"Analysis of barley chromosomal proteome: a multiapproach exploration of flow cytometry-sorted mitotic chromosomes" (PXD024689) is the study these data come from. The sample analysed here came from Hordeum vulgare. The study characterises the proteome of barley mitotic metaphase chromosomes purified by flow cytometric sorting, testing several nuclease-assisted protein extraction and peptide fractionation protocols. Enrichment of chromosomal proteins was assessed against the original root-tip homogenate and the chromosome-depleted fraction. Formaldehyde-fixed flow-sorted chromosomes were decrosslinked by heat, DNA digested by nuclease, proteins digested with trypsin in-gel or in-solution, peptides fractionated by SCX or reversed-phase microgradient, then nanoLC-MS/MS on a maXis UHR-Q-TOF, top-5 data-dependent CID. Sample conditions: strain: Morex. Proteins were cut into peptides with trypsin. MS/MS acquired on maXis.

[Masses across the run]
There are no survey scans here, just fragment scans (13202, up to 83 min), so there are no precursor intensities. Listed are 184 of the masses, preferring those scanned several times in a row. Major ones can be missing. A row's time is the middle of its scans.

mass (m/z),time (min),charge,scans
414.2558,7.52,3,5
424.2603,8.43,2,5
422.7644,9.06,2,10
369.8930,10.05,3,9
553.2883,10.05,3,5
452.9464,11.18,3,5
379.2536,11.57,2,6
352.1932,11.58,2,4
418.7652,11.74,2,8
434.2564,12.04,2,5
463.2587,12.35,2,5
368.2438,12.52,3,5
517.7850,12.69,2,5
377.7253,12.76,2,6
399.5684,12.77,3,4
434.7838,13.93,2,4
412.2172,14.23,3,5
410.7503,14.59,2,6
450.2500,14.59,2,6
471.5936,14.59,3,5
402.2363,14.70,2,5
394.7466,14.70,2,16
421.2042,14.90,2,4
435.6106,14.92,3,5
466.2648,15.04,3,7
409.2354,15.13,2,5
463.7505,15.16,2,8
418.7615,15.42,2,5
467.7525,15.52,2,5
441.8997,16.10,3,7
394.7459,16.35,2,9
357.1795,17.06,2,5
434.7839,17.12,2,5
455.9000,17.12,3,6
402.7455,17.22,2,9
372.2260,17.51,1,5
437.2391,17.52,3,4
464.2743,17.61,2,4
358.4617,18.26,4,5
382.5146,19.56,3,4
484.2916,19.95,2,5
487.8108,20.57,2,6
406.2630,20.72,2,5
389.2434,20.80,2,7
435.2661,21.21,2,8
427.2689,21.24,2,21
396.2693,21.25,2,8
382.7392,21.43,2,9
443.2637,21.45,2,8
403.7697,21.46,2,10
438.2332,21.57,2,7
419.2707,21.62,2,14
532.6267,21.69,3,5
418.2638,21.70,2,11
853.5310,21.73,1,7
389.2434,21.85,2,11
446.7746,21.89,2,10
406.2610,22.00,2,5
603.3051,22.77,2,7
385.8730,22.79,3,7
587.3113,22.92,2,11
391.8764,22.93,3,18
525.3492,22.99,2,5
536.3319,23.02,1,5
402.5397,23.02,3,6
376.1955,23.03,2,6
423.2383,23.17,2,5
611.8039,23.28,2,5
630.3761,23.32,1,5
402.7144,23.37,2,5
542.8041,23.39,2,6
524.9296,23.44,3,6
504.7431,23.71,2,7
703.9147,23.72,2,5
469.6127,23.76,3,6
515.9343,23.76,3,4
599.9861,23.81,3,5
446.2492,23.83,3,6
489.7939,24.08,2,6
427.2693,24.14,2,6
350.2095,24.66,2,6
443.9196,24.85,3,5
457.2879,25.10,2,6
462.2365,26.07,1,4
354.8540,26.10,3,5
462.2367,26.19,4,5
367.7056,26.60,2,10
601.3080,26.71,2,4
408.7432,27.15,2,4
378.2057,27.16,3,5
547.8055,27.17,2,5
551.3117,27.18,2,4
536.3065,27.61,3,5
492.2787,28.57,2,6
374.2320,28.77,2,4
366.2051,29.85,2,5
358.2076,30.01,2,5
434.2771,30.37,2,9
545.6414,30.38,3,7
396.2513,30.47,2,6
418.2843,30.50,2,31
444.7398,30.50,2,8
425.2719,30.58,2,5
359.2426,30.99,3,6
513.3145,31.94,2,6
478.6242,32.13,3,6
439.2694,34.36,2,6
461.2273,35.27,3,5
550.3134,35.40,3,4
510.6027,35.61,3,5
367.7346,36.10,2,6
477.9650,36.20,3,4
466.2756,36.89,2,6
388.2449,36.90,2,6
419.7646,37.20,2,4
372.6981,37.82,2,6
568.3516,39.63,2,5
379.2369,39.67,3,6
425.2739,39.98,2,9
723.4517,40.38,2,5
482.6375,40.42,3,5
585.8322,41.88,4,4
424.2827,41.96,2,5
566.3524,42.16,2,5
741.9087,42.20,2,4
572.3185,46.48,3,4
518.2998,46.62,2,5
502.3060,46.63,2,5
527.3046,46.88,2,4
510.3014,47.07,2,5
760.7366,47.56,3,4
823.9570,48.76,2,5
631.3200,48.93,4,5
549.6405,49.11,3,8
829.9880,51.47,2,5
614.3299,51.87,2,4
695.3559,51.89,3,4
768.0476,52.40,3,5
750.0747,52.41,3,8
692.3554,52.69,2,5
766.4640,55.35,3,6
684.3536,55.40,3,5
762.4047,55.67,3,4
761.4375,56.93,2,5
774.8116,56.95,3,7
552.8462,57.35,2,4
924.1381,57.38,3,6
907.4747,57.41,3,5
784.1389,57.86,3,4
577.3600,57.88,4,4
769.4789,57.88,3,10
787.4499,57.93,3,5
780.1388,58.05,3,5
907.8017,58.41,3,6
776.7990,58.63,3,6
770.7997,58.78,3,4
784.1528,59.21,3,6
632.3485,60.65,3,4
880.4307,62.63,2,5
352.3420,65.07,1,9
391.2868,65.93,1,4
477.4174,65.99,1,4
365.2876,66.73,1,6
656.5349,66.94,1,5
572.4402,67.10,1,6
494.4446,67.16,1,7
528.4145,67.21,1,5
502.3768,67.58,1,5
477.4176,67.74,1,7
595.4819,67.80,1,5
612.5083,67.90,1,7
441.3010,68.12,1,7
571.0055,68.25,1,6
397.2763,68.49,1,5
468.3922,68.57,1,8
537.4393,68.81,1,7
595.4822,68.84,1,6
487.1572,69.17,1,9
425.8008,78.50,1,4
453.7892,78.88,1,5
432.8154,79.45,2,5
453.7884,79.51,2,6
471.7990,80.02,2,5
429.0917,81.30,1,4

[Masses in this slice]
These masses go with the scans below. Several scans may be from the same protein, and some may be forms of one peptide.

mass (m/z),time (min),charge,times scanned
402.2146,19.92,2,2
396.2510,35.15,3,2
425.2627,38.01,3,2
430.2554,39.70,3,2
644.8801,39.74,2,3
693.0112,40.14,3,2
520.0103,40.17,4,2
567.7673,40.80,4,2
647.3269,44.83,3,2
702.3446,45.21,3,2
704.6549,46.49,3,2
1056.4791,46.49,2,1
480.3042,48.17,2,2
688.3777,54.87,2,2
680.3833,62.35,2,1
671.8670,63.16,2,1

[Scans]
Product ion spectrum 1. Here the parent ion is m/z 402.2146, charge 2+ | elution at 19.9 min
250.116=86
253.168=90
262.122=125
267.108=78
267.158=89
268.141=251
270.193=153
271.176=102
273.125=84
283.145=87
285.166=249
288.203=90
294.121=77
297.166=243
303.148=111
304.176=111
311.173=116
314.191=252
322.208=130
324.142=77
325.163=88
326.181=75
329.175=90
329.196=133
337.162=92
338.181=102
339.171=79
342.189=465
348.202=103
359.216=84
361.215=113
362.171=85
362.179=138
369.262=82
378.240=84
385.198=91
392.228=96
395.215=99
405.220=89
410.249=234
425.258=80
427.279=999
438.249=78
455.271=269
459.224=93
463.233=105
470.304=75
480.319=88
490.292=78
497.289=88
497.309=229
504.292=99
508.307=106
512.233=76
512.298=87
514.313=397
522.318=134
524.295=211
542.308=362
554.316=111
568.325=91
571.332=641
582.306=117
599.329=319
Fragment ions:
y2 262.122
b2 285.166
b3 342.189
b4 455.271
b5 542.308
b6 599.329
b2-H2O 267.158
b2-NH3 268.141
b3-NH3 325.163
b4-NH3 438.249
b5-H2O 524.295
b6-NH3 582.306
a3 314.191
a4 427.279
a5 514.313
a6 571.332
Potential peptides:
- RQGISGW, good, 90%
Protein: Stem 28 kDa glycoprotein (LOC123449954, A0A8I6YBA2)

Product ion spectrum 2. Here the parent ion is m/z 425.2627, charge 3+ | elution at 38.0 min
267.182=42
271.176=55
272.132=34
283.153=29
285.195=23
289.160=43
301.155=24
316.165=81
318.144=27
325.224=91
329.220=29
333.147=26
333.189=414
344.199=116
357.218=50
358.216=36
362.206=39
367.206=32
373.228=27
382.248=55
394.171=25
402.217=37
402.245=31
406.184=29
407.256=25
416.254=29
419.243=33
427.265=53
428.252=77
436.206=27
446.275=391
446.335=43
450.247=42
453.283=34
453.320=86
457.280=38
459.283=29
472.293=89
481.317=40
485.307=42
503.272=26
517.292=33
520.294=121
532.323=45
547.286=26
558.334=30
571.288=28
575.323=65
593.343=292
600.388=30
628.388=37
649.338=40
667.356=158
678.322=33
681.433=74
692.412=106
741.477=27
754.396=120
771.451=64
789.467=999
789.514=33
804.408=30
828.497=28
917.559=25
Fragment ions:
y3 333.189
y4 446.275
y5 593.343
y6 692.412
y7 789.467
y8 917.559
y8(2+) 459.283
b4 357.218
b5 485.307
b7 681.433
b8 828.497
y3-NH3 316.165
y7-H2O 771.451
a4 329.220
int GVK 285.195
int VKP 325.224
int PVF 344.199
int FLT 362.206
int GVKP 382.248
int PVFL 457.280
int KPVF 472.293
int PVFLT 558.334
Potential peptides:
- SIGVKPVFLTGR, firm, 99%
Protein: Stem 28 kDa glycoprotein (LOC123449954, A0A8I6YBA2)

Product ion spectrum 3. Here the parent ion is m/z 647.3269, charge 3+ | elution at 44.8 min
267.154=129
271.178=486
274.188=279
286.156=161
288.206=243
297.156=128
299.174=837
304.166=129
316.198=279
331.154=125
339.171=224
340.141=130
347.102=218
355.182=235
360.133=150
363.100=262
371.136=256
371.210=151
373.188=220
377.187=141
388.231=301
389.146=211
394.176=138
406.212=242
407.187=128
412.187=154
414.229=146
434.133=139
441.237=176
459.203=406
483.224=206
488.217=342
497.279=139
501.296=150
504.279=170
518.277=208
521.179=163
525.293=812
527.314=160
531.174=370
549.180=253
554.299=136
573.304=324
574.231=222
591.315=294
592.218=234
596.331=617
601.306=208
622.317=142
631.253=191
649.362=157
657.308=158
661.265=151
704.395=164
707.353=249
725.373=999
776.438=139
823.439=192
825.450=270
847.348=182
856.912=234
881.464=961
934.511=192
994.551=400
Fragment ions:
y2 274.188
y3 388.231
y4 525.293
y5 596.331
y6 725.373
y8 881.464
y8(2+) 441.237
y9 994.551
y15(2+) 856.912
b4 299.174
b5 459.203
b6 574.231
b7 661.265
b8 847.348
y3-NH3 371.210
y6-H2O 707.353
a4 271.178
int WV 286.156
int AC[+57.0215]D 347.102
int SWV-H2O 355.182
int C[+57.0215]DS 363.100
int DSW-H2O 371.136
int SWV 373.188
int DSW 389.146
int AC[+57.0215]DS 434.133
int DSWV 488.217
int C[+57.0215]DSW 549.180
Potential peptides:
- AGVAC[+57.0215]DSWVLGVEAHNVR, firm, 99%
Protein: Stem 28 kDa glycoprotein (LOC123449954, A0A8I6YBA2)

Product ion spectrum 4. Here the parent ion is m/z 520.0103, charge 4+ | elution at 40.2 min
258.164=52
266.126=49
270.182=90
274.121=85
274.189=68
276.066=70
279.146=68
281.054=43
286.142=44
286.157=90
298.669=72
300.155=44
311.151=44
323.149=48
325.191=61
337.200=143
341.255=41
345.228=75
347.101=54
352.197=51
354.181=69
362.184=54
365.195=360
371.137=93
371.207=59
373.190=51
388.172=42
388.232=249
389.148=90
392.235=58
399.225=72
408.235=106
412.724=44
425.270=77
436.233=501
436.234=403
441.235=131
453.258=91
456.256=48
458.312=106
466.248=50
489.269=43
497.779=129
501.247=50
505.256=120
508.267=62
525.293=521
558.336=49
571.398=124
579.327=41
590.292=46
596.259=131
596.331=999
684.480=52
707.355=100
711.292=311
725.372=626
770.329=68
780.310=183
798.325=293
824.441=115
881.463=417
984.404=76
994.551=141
Relative to scan 3, this peptide measures about 137.05 Da heavier. The peaks in common include that scan's y2, y3, y4, y5, y6, y8, y8(2+) and y9. Shifted by that mass: that scan's b4 to 436.233 (b5 here), b5 to 596.259 (b6 here), b6 to 711.292 (b7 here), b7 to 798.325 (b8 here), b8 to 984.404 (b9 here).
Fragment ions:
y2 274.189
y3 388.232
y4 525.293
y5 596.331
y5(2+) 298.669
y6 725.372
y7 824.441
y7(2+) 412.724
y8 881.463
y8(2+) 441.235
y9 994.551
y9(2+) 497.779
b3 266.126
b4 365.195
b5 436.233
b6 596.259
b7 711.292
b8 798.325
b9 984.404
y3-NH3 371.207
y4-NH3 508.267
y6-H2O 707.355
y6-H2O(2+) 354.181
y9-NH3(2+) 489.269
b8-H2O 780.310
a4 337.200
a5 408.235
a8 770.329
int VLG 270.182
int SW 274.121
int C[+57.0215]D 276.066
int GVE 286.142
int WV 286.157
int VEA 300.155
int AHN 323.149
int AC[+57.0215]D 347.101
int DSW-H2O 371.137
int SWV 373.190
int DSW 389.148
int LGVE 399.225
Potential peptides:
- HAGVAC[+57.0215]DSWVLGVEAHNVR, firm, 99%
Protein: Stem 28 kDa glycoprotein (LOC123449954, A0A8I6YBA2)

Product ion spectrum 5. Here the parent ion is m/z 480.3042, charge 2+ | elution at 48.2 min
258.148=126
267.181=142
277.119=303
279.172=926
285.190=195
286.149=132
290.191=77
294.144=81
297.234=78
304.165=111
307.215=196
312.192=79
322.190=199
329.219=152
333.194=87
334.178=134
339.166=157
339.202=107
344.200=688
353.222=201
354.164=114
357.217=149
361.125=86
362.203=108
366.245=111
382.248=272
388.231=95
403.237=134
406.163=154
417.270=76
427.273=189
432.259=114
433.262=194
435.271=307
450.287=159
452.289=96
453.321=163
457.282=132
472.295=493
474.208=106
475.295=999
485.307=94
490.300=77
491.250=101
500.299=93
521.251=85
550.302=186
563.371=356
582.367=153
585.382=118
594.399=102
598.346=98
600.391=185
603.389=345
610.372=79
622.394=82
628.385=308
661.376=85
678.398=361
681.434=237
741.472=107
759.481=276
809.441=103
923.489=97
Relative to scan 2, the neutral mass is about 314.17 Da lighter. Shared peaks include that scan's b4, b5 and b7. Moved by the same mass: scan 2's y5 to 279.172 (y2 here), y7 to 475.295 (y4 here), y8 to 603.389 (y5 here).
Fragment ions:
y2 279.172
y4 475.295
y5 603.389
y7 759.481
b3 258.148
b4 357.217
b5 485.307
b6 582.367
b7 681.434
y4-H2O 457.282
b4-H2O 339.202
a4 329.219
int PVF 344.200
int GVKP 382.248
int KPVF 472.295
Potential peptides:
- SIGVKPVFL, firm, 99%
Protein: Stem 28 kDa glycoprotein (LOC123449954, A0A8I6YBA2)

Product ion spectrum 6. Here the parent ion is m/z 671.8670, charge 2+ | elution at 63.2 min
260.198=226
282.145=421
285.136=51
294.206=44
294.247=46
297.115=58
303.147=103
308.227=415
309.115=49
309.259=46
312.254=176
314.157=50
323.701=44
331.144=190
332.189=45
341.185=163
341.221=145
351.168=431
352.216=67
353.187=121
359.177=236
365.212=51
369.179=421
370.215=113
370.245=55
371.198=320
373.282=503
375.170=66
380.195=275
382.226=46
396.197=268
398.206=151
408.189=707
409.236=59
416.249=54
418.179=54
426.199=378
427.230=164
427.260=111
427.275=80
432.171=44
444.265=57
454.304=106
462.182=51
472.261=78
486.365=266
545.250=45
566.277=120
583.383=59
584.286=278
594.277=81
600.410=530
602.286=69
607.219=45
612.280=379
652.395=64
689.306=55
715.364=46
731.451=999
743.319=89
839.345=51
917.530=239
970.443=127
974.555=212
Fragment ions:
y2 260.198
y3 373.282
y4 486.365
y5 600.410
y6 731.451
y7 917.530
y8 974.555
b3 282.145
b4 369.179
b5 426.199
b6 612.280
b7 743.319
b9 970.443
y5-NH3 583.383
b4-H2O 351.168
b5-H2O 408.189
b8-H2O 839.345
a4 341.185
a5 398.206
a6 584.286
int SGW 331.144
int NLL 341.221
int MNL 359.177
int WMN 432.171
int NLLL 454.304
int SGWM 462.182
int MNLL 472.261
Potential peptides:
- [-17.0265]-QGISGWMNLLLK, firm, 99%
Protein: Stem 28 kDa glycoprotein (LOC123449954, A0A8I6YBA2)

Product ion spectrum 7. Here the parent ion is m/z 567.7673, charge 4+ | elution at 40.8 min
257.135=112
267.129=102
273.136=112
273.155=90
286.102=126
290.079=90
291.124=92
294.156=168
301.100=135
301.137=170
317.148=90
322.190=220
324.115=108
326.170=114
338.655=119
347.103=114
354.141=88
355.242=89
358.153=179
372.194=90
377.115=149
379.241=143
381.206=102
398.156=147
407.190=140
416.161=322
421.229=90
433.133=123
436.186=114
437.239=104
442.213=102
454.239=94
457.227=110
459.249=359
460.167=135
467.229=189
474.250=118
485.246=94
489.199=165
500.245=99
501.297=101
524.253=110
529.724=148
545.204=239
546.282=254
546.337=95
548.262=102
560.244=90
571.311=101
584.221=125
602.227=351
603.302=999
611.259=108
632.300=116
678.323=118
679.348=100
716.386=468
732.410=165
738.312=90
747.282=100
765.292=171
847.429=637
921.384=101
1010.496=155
Fragment ions:
y2 322.190
y3 459.249
y4 546.282
y5 603.302
y6 716.386
y7 847.429
y8 1010.496
int VGH 294.156
int C[+57.0215]EG 347.103
int GHY 358.153
int SC[+57.0215]E 377.115
int PASC[+57.0215] 416.161
int PASC[+57.0215]E 545.204
int PASC[+57.0215]EG 602.227
Potential peptides:
- TVPASC[+57.0215]EGYVGHYMLGSHFR, good, 90%
Protein: Stem 28 kDa glycoprotein (LOC123449954, A0A8I6YBA2)

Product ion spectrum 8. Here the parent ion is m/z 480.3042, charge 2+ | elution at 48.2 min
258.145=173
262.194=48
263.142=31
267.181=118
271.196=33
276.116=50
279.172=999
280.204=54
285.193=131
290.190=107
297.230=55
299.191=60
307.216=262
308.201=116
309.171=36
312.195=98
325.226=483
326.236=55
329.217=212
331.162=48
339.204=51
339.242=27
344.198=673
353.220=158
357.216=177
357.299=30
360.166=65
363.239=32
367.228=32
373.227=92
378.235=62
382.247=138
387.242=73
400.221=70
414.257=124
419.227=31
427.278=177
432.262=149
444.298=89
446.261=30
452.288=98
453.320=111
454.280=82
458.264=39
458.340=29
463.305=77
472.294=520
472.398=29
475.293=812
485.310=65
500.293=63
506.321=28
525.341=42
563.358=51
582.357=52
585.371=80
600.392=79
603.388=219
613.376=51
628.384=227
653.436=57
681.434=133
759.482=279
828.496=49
Same precursor as scan 5 and at about the same time. Shared peaks include that scan's b4, b5, b6, b7, y2, y4, y5 and y7.
Fragment ions:
y2 279.172
y3 378.235
y4 475.293
y5 603.388
y7 759.482
b3 258.145
b4 357.216
b5 485.310
b6 582.357
b7 681.434
b8 828.496
b4-H2O 339.204
a4 329.217
a7 653.436
int GVK 285.193
int VKP 325.226
int PVF 344.198
int GVKP 382.247
int KPVF 472.294
Potential peptides:
- SIGVKPVFL, firm, 99%
Protein: Stem 28 kDa glycoprotein (LOC123449954, A0A8I6YBA2)

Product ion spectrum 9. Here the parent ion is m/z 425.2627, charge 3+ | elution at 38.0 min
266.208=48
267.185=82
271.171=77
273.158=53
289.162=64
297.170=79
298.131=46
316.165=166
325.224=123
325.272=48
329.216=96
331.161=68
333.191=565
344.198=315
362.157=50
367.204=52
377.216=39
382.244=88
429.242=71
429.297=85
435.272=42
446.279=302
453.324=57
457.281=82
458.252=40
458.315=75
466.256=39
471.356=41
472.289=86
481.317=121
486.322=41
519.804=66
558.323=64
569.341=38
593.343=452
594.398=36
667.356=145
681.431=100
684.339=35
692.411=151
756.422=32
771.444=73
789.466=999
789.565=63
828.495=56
The same precursor as scan 2 and at about the same time. Recurring here: that scan's b7, b8, y3, y4, y5, y6 and y7.
Fragment ions:
y3 333.191
y4 446.279
y5 593.343
y5(2+) 297.170
y6 692.411
y7 789.466
b7 681.431
b8 828.495
y3-NH3 316.165
y4-NH3 429.242
y7-H2O 771.444
int VKP 325.224
int PVF 344.198
int GVKP 382.244
int PVFL 457.281
Potential peptides:
- SIGVKPVFLTGR, good, 90%
Protein: Stem 28 kDa glycoprotein (LOC123449954, A0A8I6YBA2)

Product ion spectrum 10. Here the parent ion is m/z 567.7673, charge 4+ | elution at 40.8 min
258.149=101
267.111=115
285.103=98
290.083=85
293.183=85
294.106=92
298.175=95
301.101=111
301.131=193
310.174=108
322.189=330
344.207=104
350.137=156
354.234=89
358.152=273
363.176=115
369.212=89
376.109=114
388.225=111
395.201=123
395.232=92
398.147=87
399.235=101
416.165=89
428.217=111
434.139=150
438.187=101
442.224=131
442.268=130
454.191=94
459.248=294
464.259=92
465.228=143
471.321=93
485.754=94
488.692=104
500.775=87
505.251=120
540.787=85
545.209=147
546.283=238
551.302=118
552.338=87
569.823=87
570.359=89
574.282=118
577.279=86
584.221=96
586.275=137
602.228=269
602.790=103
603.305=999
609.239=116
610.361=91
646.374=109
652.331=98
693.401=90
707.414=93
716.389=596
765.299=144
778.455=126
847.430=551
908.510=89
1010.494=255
Same precursor as scan 7 and at about the same time. The peaks in common include that scan's y2, y3, y4, y5, y6, y7 and y8.
Fragment ions:
y2 322.189
y3 459.248
y4 546.283
y5 603.305
y6 716.389
y7 847.430
y8 1010.494
y9(2+) 574.282
y10(2+) 602.790
y11(2+) 652.331
b3 298.175
b4 369.212
y3-NH3 442.224
y5-NH3 586.275
int C[+57.0215]E 290.083
int HY 301.131
int EGY 350.137
int GHY 358.152
int PASC[+57.0215] 416.165
int SC[+57.0215]EG 434.139
int PASC[+57.0215]E 545.209
int PASC[+57.0215]EG 602.228
Potential peptides:
- TVPASC[+57.0215]EGYVGHYMLGSHFR, firm, 99%
Protein: Stem 28 kDa glycoprotein (LOC123449954, A0A8I6YBA2)

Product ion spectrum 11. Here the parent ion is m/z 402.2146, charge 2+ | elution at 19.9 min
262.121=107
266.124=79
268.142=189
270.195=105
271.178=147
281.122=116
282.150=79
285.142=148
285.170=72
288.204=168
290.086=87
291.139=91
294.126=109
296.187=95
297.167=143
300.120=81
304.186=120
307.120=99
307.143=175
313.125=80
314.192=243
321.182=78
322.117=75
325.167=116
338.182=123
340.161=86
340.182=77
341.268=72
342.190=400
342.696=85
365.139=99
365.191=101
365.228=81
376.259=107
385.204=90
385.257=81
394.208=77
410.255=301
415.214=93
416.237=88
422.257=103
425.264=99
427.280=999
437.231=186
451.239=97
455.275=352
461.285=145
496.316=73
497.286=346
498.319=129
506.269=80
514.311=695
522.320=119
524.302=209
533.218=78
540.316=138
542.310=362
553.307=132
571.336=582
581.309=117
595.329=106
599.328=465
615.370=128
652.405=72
Same precursor as scan 1 and at about the same time. Shared peaks include that scan's b2, b3, b4, b5, b6 and y2.
Fragment ions:
y2 262.121
b2 285.170
b3 342.190
b4 455.275
b5 542.310
b6 599.328
b2-NH3 268.142
b3-NH3 325.167
b5-H2O 524.302
b6-H2O 581.309
a3 314.192
a4 427.280
a5 514.311
a6 571.336
Potential peptides:
- RQGISGW, good, 90%
Protein: Stem 28 kDa glycoprotein (LOC123449954, A0A8I6YBA2)

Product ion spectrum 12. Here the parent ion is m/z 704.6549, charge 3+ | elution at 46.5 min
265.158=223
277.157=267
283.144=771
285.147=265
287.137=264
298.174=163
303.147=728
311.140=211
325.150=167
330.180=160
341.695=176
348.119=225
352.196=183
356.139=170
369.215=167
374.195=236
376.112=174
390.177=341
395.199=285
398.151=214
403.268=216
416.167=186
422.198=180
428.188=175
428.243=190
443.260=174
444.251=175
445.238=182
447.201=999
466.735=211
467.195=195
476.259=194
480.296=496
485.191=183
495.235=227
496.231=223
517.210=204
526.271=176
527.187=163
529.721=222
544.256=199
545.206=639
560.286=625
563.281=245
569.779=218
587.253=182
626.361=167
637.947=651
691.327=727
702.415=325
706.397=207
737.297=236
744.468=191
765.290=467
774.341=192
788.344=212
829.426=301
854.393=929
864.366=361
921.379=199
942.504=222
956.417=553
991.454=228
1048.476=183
Relative to scan 7, the neutral mass is about 156.10 Da lighter. Moved by the same mass: scan 7's y3 to 303.147 (y2 here), y4 to 390.177 (y3 here), y5 to 447.201 (y4 here), y6 to 560.286 (y5 here), y7 to 691.327 (y6 here).
Fragment ions:
y2 303.147
y3 390.177
y4 447.201
y5 560.286
y6 691.327
y7 854.393
y8 991.454
y8(2+) 496.231
y9 1048.476
y17(2+) 956.417
y17(3+) 637.947
b3 298.174
b4 369.215
int PASC[+57.0215]E 545.206
Potential peptides:
- TVPASC[+57.0215]EGYVGHYMLGSHF, firm, 99%
Protein: Stem 28 kDa glycoprotein (LOC123449954, A0A8I6YBA2)

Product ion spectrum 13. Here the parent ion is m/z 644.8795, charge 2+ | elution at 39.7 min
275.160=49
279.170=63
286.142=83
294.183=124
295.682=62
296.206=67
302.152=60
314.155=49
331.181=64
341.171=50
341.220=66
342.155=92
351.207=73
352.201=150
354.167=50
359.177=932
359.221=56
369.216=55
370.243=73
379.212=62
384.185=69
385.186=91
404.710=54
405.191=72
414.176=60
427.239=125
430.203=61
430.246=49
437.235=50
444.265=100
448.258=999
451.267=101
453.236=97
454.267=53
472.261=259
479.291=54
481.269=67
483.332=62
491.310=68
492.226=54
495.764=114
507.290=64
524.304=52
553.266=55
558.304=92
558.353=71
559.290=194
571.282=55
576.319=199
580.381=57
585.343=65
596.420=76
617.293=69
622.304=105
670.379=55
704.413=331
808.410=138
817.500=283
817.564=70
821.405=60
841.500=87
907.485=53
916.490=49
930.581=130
Fragment ions:
y2 294.183
y3 351.207
y4 448.258
y5 576.319
y6 704.413
y7 817.500
y8 930.581
b3 359.177
b4 472.261
b5 585.343
b7 841.500
y4-H2O 430.246
y5-NH3 559.290
a3 331.181
a4 444.265
int PGF 302.152
int NLL 341.220
int LLKQ 483.332
Potential peptides:
- MNLLLKQPGFK, firm, 99%
Protein: Stem 28 kDa glycoprotein (LOC123449954, A0A8I6YBA2)

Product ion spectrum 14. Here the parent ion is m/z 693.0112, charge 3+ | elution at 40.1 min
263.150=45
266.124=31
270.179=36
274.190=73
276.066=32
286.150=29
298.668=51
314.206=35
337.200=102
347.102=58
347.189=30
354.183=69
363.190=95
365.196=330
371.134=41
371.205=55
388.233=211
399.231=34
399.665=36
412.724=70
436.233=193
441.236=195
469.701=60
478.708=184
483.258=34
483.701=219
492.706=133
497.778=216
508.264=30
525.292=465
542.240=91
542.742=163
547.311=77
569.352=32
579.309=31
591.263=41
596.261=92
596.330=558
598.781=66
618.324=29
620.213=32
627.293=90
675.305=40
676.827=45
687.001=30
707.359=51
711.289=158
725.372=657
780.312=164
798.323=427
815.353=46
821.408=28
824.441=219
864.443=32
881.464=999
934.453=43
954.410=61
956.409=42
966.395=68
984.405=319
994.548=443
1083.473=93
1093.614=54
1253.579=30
The same neutral mass as scan 4, at another charge and at about the same time. Shared peaks include scan 4's y5(2+), y6, y7, y7(2+), y8, y8(2+), y9 and y9(2+).
Fragment ions:
y2 274.190
y3 388.233
y4 525.292
y4(2+) 263.150
y5 596.330
y5(2+) 298.668
y6 725.372
y6(2+) 363.190
y7 824.441
y7(2+) 412.724
y8 881.464
y8(2+) 441.236
y9 994.548
y9(2+) 497.778
y10 1093.614
y10(2+) 547.311
b3 266.124
b4 365.196
b5 436.233
b6 596.261
b7 711.289
b8 798.323
b8(2+) 399.665
b9 984.405
b9(2+) 492.706
b10 1083.473
b10(2+) 542.240
b11(2+) 598.781
b12 1253.579
b12(2+) 627.293
b13(2+) 676.827
y3-NH3 371.205
y4-NH3 508.264
y6-H2O 707.359
y6-H2O(2+) 354.183
y8-NH3 864.443
b8-H2O 780.312
b9-H2O 966.395
b9-H2O(2+) 483.701
a4 337.200
a9 956.409
p-H2O(3+) 687.001
int C[+57.0215]D 276.066
int AC[+57.0215]D 347.102
Potential peptides:
- HAGVAC[+57.0215]DSWVLGVEAHNVR, firm, 99%
Protein: Stem 28 kDa glycoprotein (LOC123449954, A0A8I6YBA2)

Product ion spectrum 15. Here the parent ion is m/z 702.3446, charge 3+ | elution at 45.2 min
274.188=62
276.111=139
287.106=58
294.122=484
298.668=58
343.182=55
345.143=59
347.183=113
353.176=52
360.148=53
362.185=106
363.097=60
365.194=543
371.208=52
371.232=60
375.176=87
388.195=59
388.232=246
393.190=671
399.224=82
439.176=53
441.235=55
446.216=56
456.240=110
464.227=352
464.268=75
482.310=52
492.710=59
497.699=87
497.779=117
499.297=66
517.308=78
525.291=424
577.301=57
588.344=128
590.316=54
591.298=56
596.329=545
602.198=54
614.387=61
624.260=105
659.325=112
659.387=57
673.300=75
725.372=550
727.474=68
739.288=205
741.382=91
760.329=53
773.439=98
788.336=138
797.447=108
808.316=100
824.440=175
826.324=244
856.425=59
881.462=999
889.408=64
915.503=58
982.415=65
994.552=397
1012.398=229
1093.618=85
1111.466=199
Compared with scan 4, this peptide measures about 28.00 Da heavier. Shared peaks include that scan's y5, y5(2+), y6, y7, y8, y8(2+), y9 and y9(2+). Moved by the same mass: scan 4's b3 to 294.122, b4 to 393.190, b5 to 464.227, b6 to 624.260, b7 to 739.288.
Fragment ions:
y2 274.188
y3 388.232
y4 525.291
y5 596.329
y5(2+) 298.668
y6 725.372
y7 824.440
y8 881.462
y8(2+) 441.235
y9 994.552
y9(2+) 497.779
y10 1093.618
y13(2+) 741.382
b3 294.122
b4 393.190
b5 464.227
b6 624.260
b7 739.288
b8 826.324
b9 1012.398
b10 1111.466
y3-NH3 371.208
b3-H2O 276.111
b4-H2O 375.176
b5-H2O 446.216
b9-H2O(2+) 497.699
a4 365.194
int C[+57.0215]DS 363.097
int LGVE 399.224
Potential peptides:
- [+27.9949]-HAGVAC[+57.0215]DSWVLGVEAHNVR, good, 90%
Protein: Stem 28 kDa glycoprotein (LOC123449954, A0A8I6YBA2)

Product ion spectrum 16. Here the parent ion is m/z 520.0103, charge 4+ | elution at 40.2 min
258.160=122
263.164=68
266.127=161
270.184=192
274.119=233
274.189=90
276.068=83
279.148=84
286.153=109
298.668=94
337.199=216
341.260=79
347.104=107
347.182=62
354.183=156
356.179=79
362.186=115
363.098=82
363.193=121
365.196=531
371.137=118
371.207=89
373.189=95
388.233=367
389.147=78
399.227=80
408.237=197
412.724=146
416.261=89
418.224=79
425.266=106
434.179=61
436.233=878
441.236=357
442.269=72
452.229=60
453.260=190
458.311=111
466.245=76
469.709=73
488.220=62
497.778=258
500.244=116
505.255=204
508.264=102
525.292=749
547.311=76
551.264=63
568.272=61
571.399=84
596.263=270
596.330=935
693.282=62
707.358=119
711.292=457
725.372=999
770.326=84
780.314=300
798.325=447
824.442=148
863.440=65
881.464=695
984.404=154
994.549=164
Same precursor as scan 4 and at about the same time. Shared peaks include that scan's y5(2+), y6, y7, y7(2+), y8, y8(2+), y9 and y9(2+).
Fragment ions:
y2 274.189
y3 388.233
y4 525.292
y5 596.330
y5(2+) 298.668
y6 725.372
y6(2+) 363.193
y7 824.442
y7(2+) 412.724
y8 881.464
y8(2+) 441.236
y9 994.549
y9(2+) 497.778
y10(2+) 547.311
b3 266.127
b4 365.196
b5 436.233
b6 596.263
b7 711.292
b8 798.325
b9 984.404
y3-NH3 371.207
y4-NH3 508.264
y6-H2O 707.358
y6-H2O(2+) 354.183
b4-H2O 347.182
b5-H2O 418.224
b7-H2O 693.282
b8-H2O 780.314
a4 337.199
a5 408.237
a6 568.272
a8 770.326
int VLG 270.184
int SW 274.119
int C[+57.0215]D 276.068
int AC[+57.0215]D 347.104
int C[+57.0215]DS 363.098
int DSW-H2O 371.137
int SWV 373.189
int DSW 389.147
int LGVE 399.227
int DSWV 488.220
Potential peptides:
- HAGVAC[+57.0215]DSWVLGVEAHNVR, firm, 99%
Protein: Stem 28 kDa glycoprotein (LOC123449954, A0A8I6YBA2)

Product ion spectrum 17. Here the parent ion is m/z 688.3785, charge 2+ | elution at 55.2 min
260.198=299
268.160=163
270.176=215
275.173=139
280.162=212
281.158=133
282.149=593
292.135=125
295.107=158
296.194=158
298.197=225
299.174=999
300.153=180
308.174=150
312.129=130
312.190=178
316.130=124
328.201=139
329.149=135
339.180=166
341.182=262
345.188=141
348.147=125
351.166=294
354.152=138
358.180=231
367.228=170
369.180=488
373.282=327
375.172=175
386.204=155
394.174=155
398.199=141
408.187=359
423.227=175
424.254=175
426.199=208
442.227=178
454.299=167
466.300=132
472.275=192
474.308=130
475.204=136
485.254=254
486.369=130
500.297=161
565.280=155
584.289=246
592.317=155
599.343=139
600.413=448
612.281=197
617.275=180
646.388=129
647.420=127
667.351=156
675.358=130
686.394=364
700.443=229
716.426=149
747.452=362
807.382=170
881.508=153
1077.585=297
Compared with scan 6, this peptide measures about 33.02 Da heavier. Recurring here: scan 6's y2, y3, y4 and y5.
Fragment ions:
y2 260.198
y3 373.282
y4 486.369
y5 600.413
y6 747.452
y9 1077.585
b3 299.174
b4 386.204
b3-NH3 282.149
b4-NH3 369.180
b5-NH3 426.199
b6-NH3 612.281
int M[+15.9949]NL 375.172
Potential peptides:
- QGISGWM[+15.9949]NLLLK, firm, 99%
Protein: Stem 28 kDa glycoprotein (LOC123449954, A0A8I6YBA2)

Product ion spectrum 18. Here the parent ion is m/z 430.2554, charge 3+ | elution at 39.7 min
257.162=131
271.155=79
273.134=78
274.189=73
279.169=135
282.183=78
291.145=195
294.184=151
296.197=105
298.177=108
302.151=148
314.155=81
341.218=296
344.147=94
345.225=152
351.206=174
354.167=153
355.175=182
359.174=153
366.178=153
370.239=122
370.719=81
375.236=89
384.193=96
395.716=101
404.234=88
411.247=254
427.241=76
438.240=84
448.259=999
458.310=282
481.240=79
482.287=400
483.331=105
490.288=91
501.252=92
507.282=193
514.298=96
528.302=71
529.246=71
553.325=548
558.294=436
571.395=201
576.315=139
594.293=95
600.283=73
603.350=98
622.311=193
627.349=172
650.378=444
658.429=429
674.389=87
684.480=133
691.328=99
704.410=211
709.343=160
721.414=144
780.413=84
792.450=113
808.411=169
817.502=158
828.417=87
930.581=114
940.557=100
The same neutral mass as scan 13, at another charge and at about the same time. Shared peaks include scan 13's b3, y2, y3, y4, y5, y6, y7 and y8.
Fragment ions:
y2 294.184
y3 351.206
y4 448.259
y5 576.315
y6 704.410
y7 817.502
y8 930.581
b3 359.174
Potential peptides:
- MNLLLKQPGFK, firm, 99%
Protein: Stem 28 kDa glycoprotein (LOC123449954, A0A8I6YBA2)

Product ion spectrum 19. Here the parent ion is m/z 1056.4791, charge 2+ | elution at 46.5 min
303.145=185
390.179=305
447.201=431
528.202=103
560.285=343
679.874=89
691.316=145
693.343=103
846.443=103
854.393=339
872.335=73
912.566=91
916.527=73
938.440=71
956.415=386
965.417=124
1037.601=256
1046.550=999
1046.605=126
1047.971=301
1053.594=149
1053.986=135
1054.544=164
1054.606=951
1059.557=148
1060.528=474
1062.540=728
The same neutral mass as scan 12, in a different charge state and at about the same time. The peaks in common include scan 12's y2, y3, y4, y5, y6, y7 and y17(2+).
Fragment ions:
y2 303.145
y3 390.179
y4 447.201
y5 560.285
y6 691.316
y7 854.393
y17(2+) 956.415
b9 965.417
p-NH3(2+) 1047.971
Potential peptides:
- TVPASC[+57.0215]EGYVGHYMLGSHF, good, 90%
Protein: Stem 28 kDa glycoprotein (LOC123449954, A0A8I6YBA2)

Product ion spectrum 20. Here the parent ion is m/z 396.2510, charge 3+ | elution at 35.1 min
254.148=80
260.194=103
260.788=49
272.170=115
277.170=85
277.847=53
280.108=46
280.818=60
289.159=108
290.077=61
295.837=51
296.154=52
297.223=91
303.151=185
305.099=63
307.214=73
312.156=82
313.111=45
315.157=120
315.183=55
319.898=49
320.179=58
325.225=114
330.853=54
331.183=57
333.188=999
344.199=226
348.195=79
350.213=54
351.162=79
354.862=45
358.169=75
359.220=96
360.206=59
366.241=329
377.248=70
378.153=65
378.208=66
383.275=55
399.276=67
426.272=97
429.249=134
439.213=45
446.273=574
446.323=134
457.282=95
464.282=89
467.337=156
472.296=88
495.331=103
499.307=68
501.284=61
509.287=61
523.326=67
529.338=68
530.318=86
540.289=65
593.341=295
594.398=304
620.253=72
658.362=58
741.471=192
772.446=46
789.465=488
Fragment ions:
y3 333.188
y4 446.273
y5 593.341
y7 789.465
b5 495.331
b6 594.398
b7 741.471
y4-NH3 429.249
a5 467.337
int KPV 325.225
int PVF 344.199
int PVFL 457.282
int KPVF 472.296
Potential peptides:
- VGIKPVFLTGR, good, 95%
Protein: a variant or close relative of Stem 28 kDa glycoprotein (LOC123449954, A0A8I6YBA2)

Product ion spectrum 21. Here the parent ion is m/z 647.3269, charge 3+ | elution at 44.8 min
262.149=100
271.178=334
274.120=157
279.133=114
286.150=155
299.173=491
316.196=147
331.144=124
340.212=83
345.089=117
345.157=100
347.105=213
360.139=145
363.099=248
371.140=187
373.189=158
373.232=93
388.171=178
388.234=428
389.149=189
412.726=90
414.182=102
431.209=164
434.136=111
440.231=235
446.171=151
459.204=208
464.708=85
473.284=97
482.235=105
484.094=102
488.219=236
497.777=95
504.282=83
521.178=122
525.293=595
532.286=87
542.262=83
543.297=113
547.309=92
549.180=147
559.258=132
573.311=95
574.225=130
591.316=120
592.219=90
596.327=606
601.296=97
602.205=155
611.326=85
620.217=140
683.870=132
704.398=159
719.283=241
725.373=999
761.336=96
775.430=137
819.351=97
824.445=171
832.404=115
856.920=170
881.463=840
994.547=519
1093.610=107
Same precursor as scan 3 and at about the same time. Recurring here: scan 3's b6, y3, y4, y5, y6, y8, y9 and y15(2+).
Fragment ions:
y3 388.234
y4 525.293
y5 596.327
y6 725.373
y7 824.445
y7(2+) 412.726
y8 881.463
y9 994.547
y9(2+) 497.777
y10 1093.610
y10(2+) 547.309
y12(2+) 683.870
y15(2+) 856.920
b4 299.173
b5 459.204
b6 574.225
a4 271.178
a5 431.209
int SW 274.120
int VAC[+57.0215] 331.144
int C[+57.0215]DS-H2O 345.089
int AC[+57.0215]D 347.105
int C[+57.0215]DS 363.099
int SWV 373.189
int DSW 389.149
int AC[+57.0215]DS 434.136
int VAC[+57.0215]D 446.171
int DSWV 488.219
int C[+57.0215]DSW 549.180
Potential peptides:
- AGVAC[+57.0215]DSWVLGVEAHNVR, firm, 99%
Protein: Stem 28 kDa glycoprotein (LOC123449954, A0A8I6YBA2)

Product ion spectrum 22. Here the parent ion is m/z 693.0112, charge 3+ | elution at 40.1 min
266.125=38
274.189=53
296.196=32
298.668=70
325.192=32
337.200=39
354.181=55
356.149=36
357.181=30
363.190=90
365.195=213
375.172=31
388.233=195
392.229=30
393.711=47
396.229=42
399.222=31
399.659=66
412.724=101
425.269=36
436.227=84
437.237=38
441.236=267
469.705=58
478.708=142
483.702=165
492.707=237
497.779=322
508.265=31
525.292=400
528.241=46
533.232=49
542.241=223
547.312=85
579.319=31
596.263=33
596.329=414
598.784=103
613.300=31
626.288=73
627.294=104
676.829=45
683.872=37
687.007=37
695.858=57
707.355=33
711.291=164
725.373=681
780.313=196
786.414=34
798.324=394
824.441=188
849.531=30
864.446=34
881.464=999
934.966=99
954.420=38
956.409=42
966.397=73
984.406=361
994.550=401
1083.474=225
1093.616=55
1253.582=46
Same precursor as scan 14 and at about the same time. Shared peaks include that scan's y7, y7(2+), y8, y8(2+), y9, y9(2+), y10 and y10(2+).
Fragment ions:
y2 274.189
y3 388.233
y4 525.292
y5 596.329
y5(2+) 298.668
y6 725.373
y6(2+) 363.190
y7 824.441
y7(2+) 412.724
y8 881.464
y8(2+) 441.236
y9 994.550
y9(2+) 497.779
y10 1093.616
y10(2+) 547.312
y12(2+) 683.872
y17(2+) 934.966
b3 266.125
b4 365.195
b6 596.263
b7 711.291
b7(2+) 356.149
b8 798.324
b9 984.406
b9(2+) 492.707
b10 1083.474
b10(2+) 542.241
b11(2+) 598.784
b12 1253.582
b12(2+) 627.294
b13(2+) 676.829
y4-NH3 508.265
y6-H2O(2+) 354.181
b8-H2O 780.313
b9-H2O 966.397
b9-H2O(2+) 483.702
b10-H2O(2+) 533.232
a4 337.200
a9 956.409
p-H2O(3+) 687.007
int GVEA 357.181
Potential peptides:
- HAGVAC[+57.0215]DSWVLGVEAHNVR, firm, 99%
Protein: Stem 28 kDa glycoprotein (LOC123449954, A0A8I6YBA2)

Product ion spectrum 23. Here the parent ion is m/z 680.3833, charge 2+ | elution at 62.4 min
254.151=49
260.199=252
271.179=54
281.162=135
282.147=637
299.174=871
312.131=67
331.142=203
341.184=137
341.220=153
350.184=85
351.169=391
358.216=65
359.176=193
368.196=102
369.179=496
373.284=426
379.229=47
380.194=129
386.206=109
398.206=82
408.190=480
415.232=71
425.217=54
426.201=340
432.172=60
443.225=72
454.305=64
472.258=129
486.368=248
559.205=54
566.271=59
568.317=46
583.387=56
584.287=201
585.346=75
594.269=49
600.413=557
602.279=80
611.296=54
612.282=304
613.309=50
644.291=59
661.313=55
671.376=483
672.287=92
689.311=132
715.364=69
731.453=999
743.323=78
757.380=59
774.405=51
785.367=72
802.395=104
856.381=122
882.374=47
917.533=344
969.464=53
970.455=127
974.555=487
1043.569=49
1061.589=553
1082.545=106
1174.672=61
Against scan 17, the neutral mass is about 15.99 Da lighter. Recurring here: that scan's b3, b4, y2, y3, y4 and y5. Moved by the same mass: scan 17's y6 to 731.453, y9 to 1061.589.
Fragment ions:
y2 260.199
y3 373.284
y4 486.368
y5 600.413
y6 731.453
y7 917.533
y8 974.555
y9 1061.589
y10 1174.672
b3 299.174
b4 386.206
b5 443.225
y5-NH3 583.387
y9-H2O 1043.569
b3-H2O 281.162
b3-NH3 282.147
b4-H2O 368.196
b4-NH3 369.179
b5-H2O 425.217
b5-NH3 426.201
b6-H2O 611.296
b6-NH3 612.282
b7-NH3 743.323
b8-H2O 856.381
b9-H2O 969.464
b9-NH3 970.455
b10-H2O 1082.545
a3 271.179
a5 415.232
p-H2O(2+) 671.376
int SGW 331.142
int NLL 341.220
int MNL 359.176
int WMN 432.172
int NLLL 454.305
int MNLL 472.258
Potential peptides:
- QGISGWMNLLLK, firm, 99%
Protein: Stem 28 kDa glycoprotein (LOC123449954, A0A8I6YBA2)

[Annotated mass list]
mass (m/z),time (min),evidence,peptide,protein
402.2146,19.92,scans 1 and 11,RQGISGW,Stem 28 kDa glycoprotein (A0A8I6YBA2)
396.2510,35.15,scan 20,VGIKPVFLTGR,a variant or close relative of Stem 28 kDa glycoprotein (A0A8I6YBA2)
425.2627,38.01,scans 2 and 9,SIGVKPVFLTGR,Stem 28 kDa glycoprotein (A0A8I6YBA2)
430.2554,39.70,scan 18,MNLLLKQPGFK,Stem 28 kDa glycoprotein (A0A8I6YBA2)
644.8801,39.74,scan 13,MNLLLKQPGFK,Stem 28 kDa glycoprotein (A0A8I6YBA2)
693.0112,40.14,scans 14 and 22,HAGVAC[+57.0215]DSWVLGVEAHNVR,Stem 28 kDa glycoprotein (A0A8I6YBA2)
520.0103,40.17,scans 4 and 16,HAGVAC[+57.0215]DSWVLGVEAHNVR,Stem 28 kDa glycoprotein (A0A8I6YBA2)
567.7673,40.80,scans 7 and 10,TVPASC[+57.0215]EGYVGHYMLGSHFR,Stem 28 kDa glycoprotein (A0A8I6YBA2)
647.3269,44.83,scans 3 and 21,AGVAC[+57.0215]DSWVLGVEAHNVR,Stem 28 kDa glycoprotein (A0A8I6YBA2)
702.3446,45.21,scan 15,[+27.9949]-HAGVAC[+57.0215]DSWVLGVEAHNVR,Stem 28 kDa glycoprotein (A0A8I6YBA2)
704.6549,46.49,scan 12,TVPASC[+57.0215]EGYVGHYMLGSHF,Stem 28 kDa glycoprotein (A0A8I6YBA2)
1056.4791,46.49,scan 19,TVPASC[+57.0215]EGYVGHYMLGSHF,Stem 28 kDa glycoprotein (A0A8I6YBA2)
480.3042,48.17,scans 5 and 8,SIGVKPVFL,Stem 28 kDa glycoprotein (A0A8I6YBA2)
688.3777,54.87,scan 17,QGISGWM[+15.9949]NLLLK,Stem 28 kDa glycoprotein (A0A8I6YBA2)
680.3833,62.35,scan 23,QGISGWMNLLLK,Stem 28 kDa glycoprotein (A0A8I6YBA2)
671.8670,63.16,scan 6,[-17.0265]-QGISGWMNLLLK,Stem 28 kDa glycoprotein (A0A8I6YBA2)

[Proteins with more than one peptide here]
- Scans 1, 2, 3, 4, 5, 6, 7, 8, 9, 10, 11, 12, 13, 14, 15, 16, 17, 18, 19, 20, 21, 22 and 23: 10 peptides of Stem 28 kDa glycoprotein (LOC123449954, A0A8I6YBA2) or of its close relatives.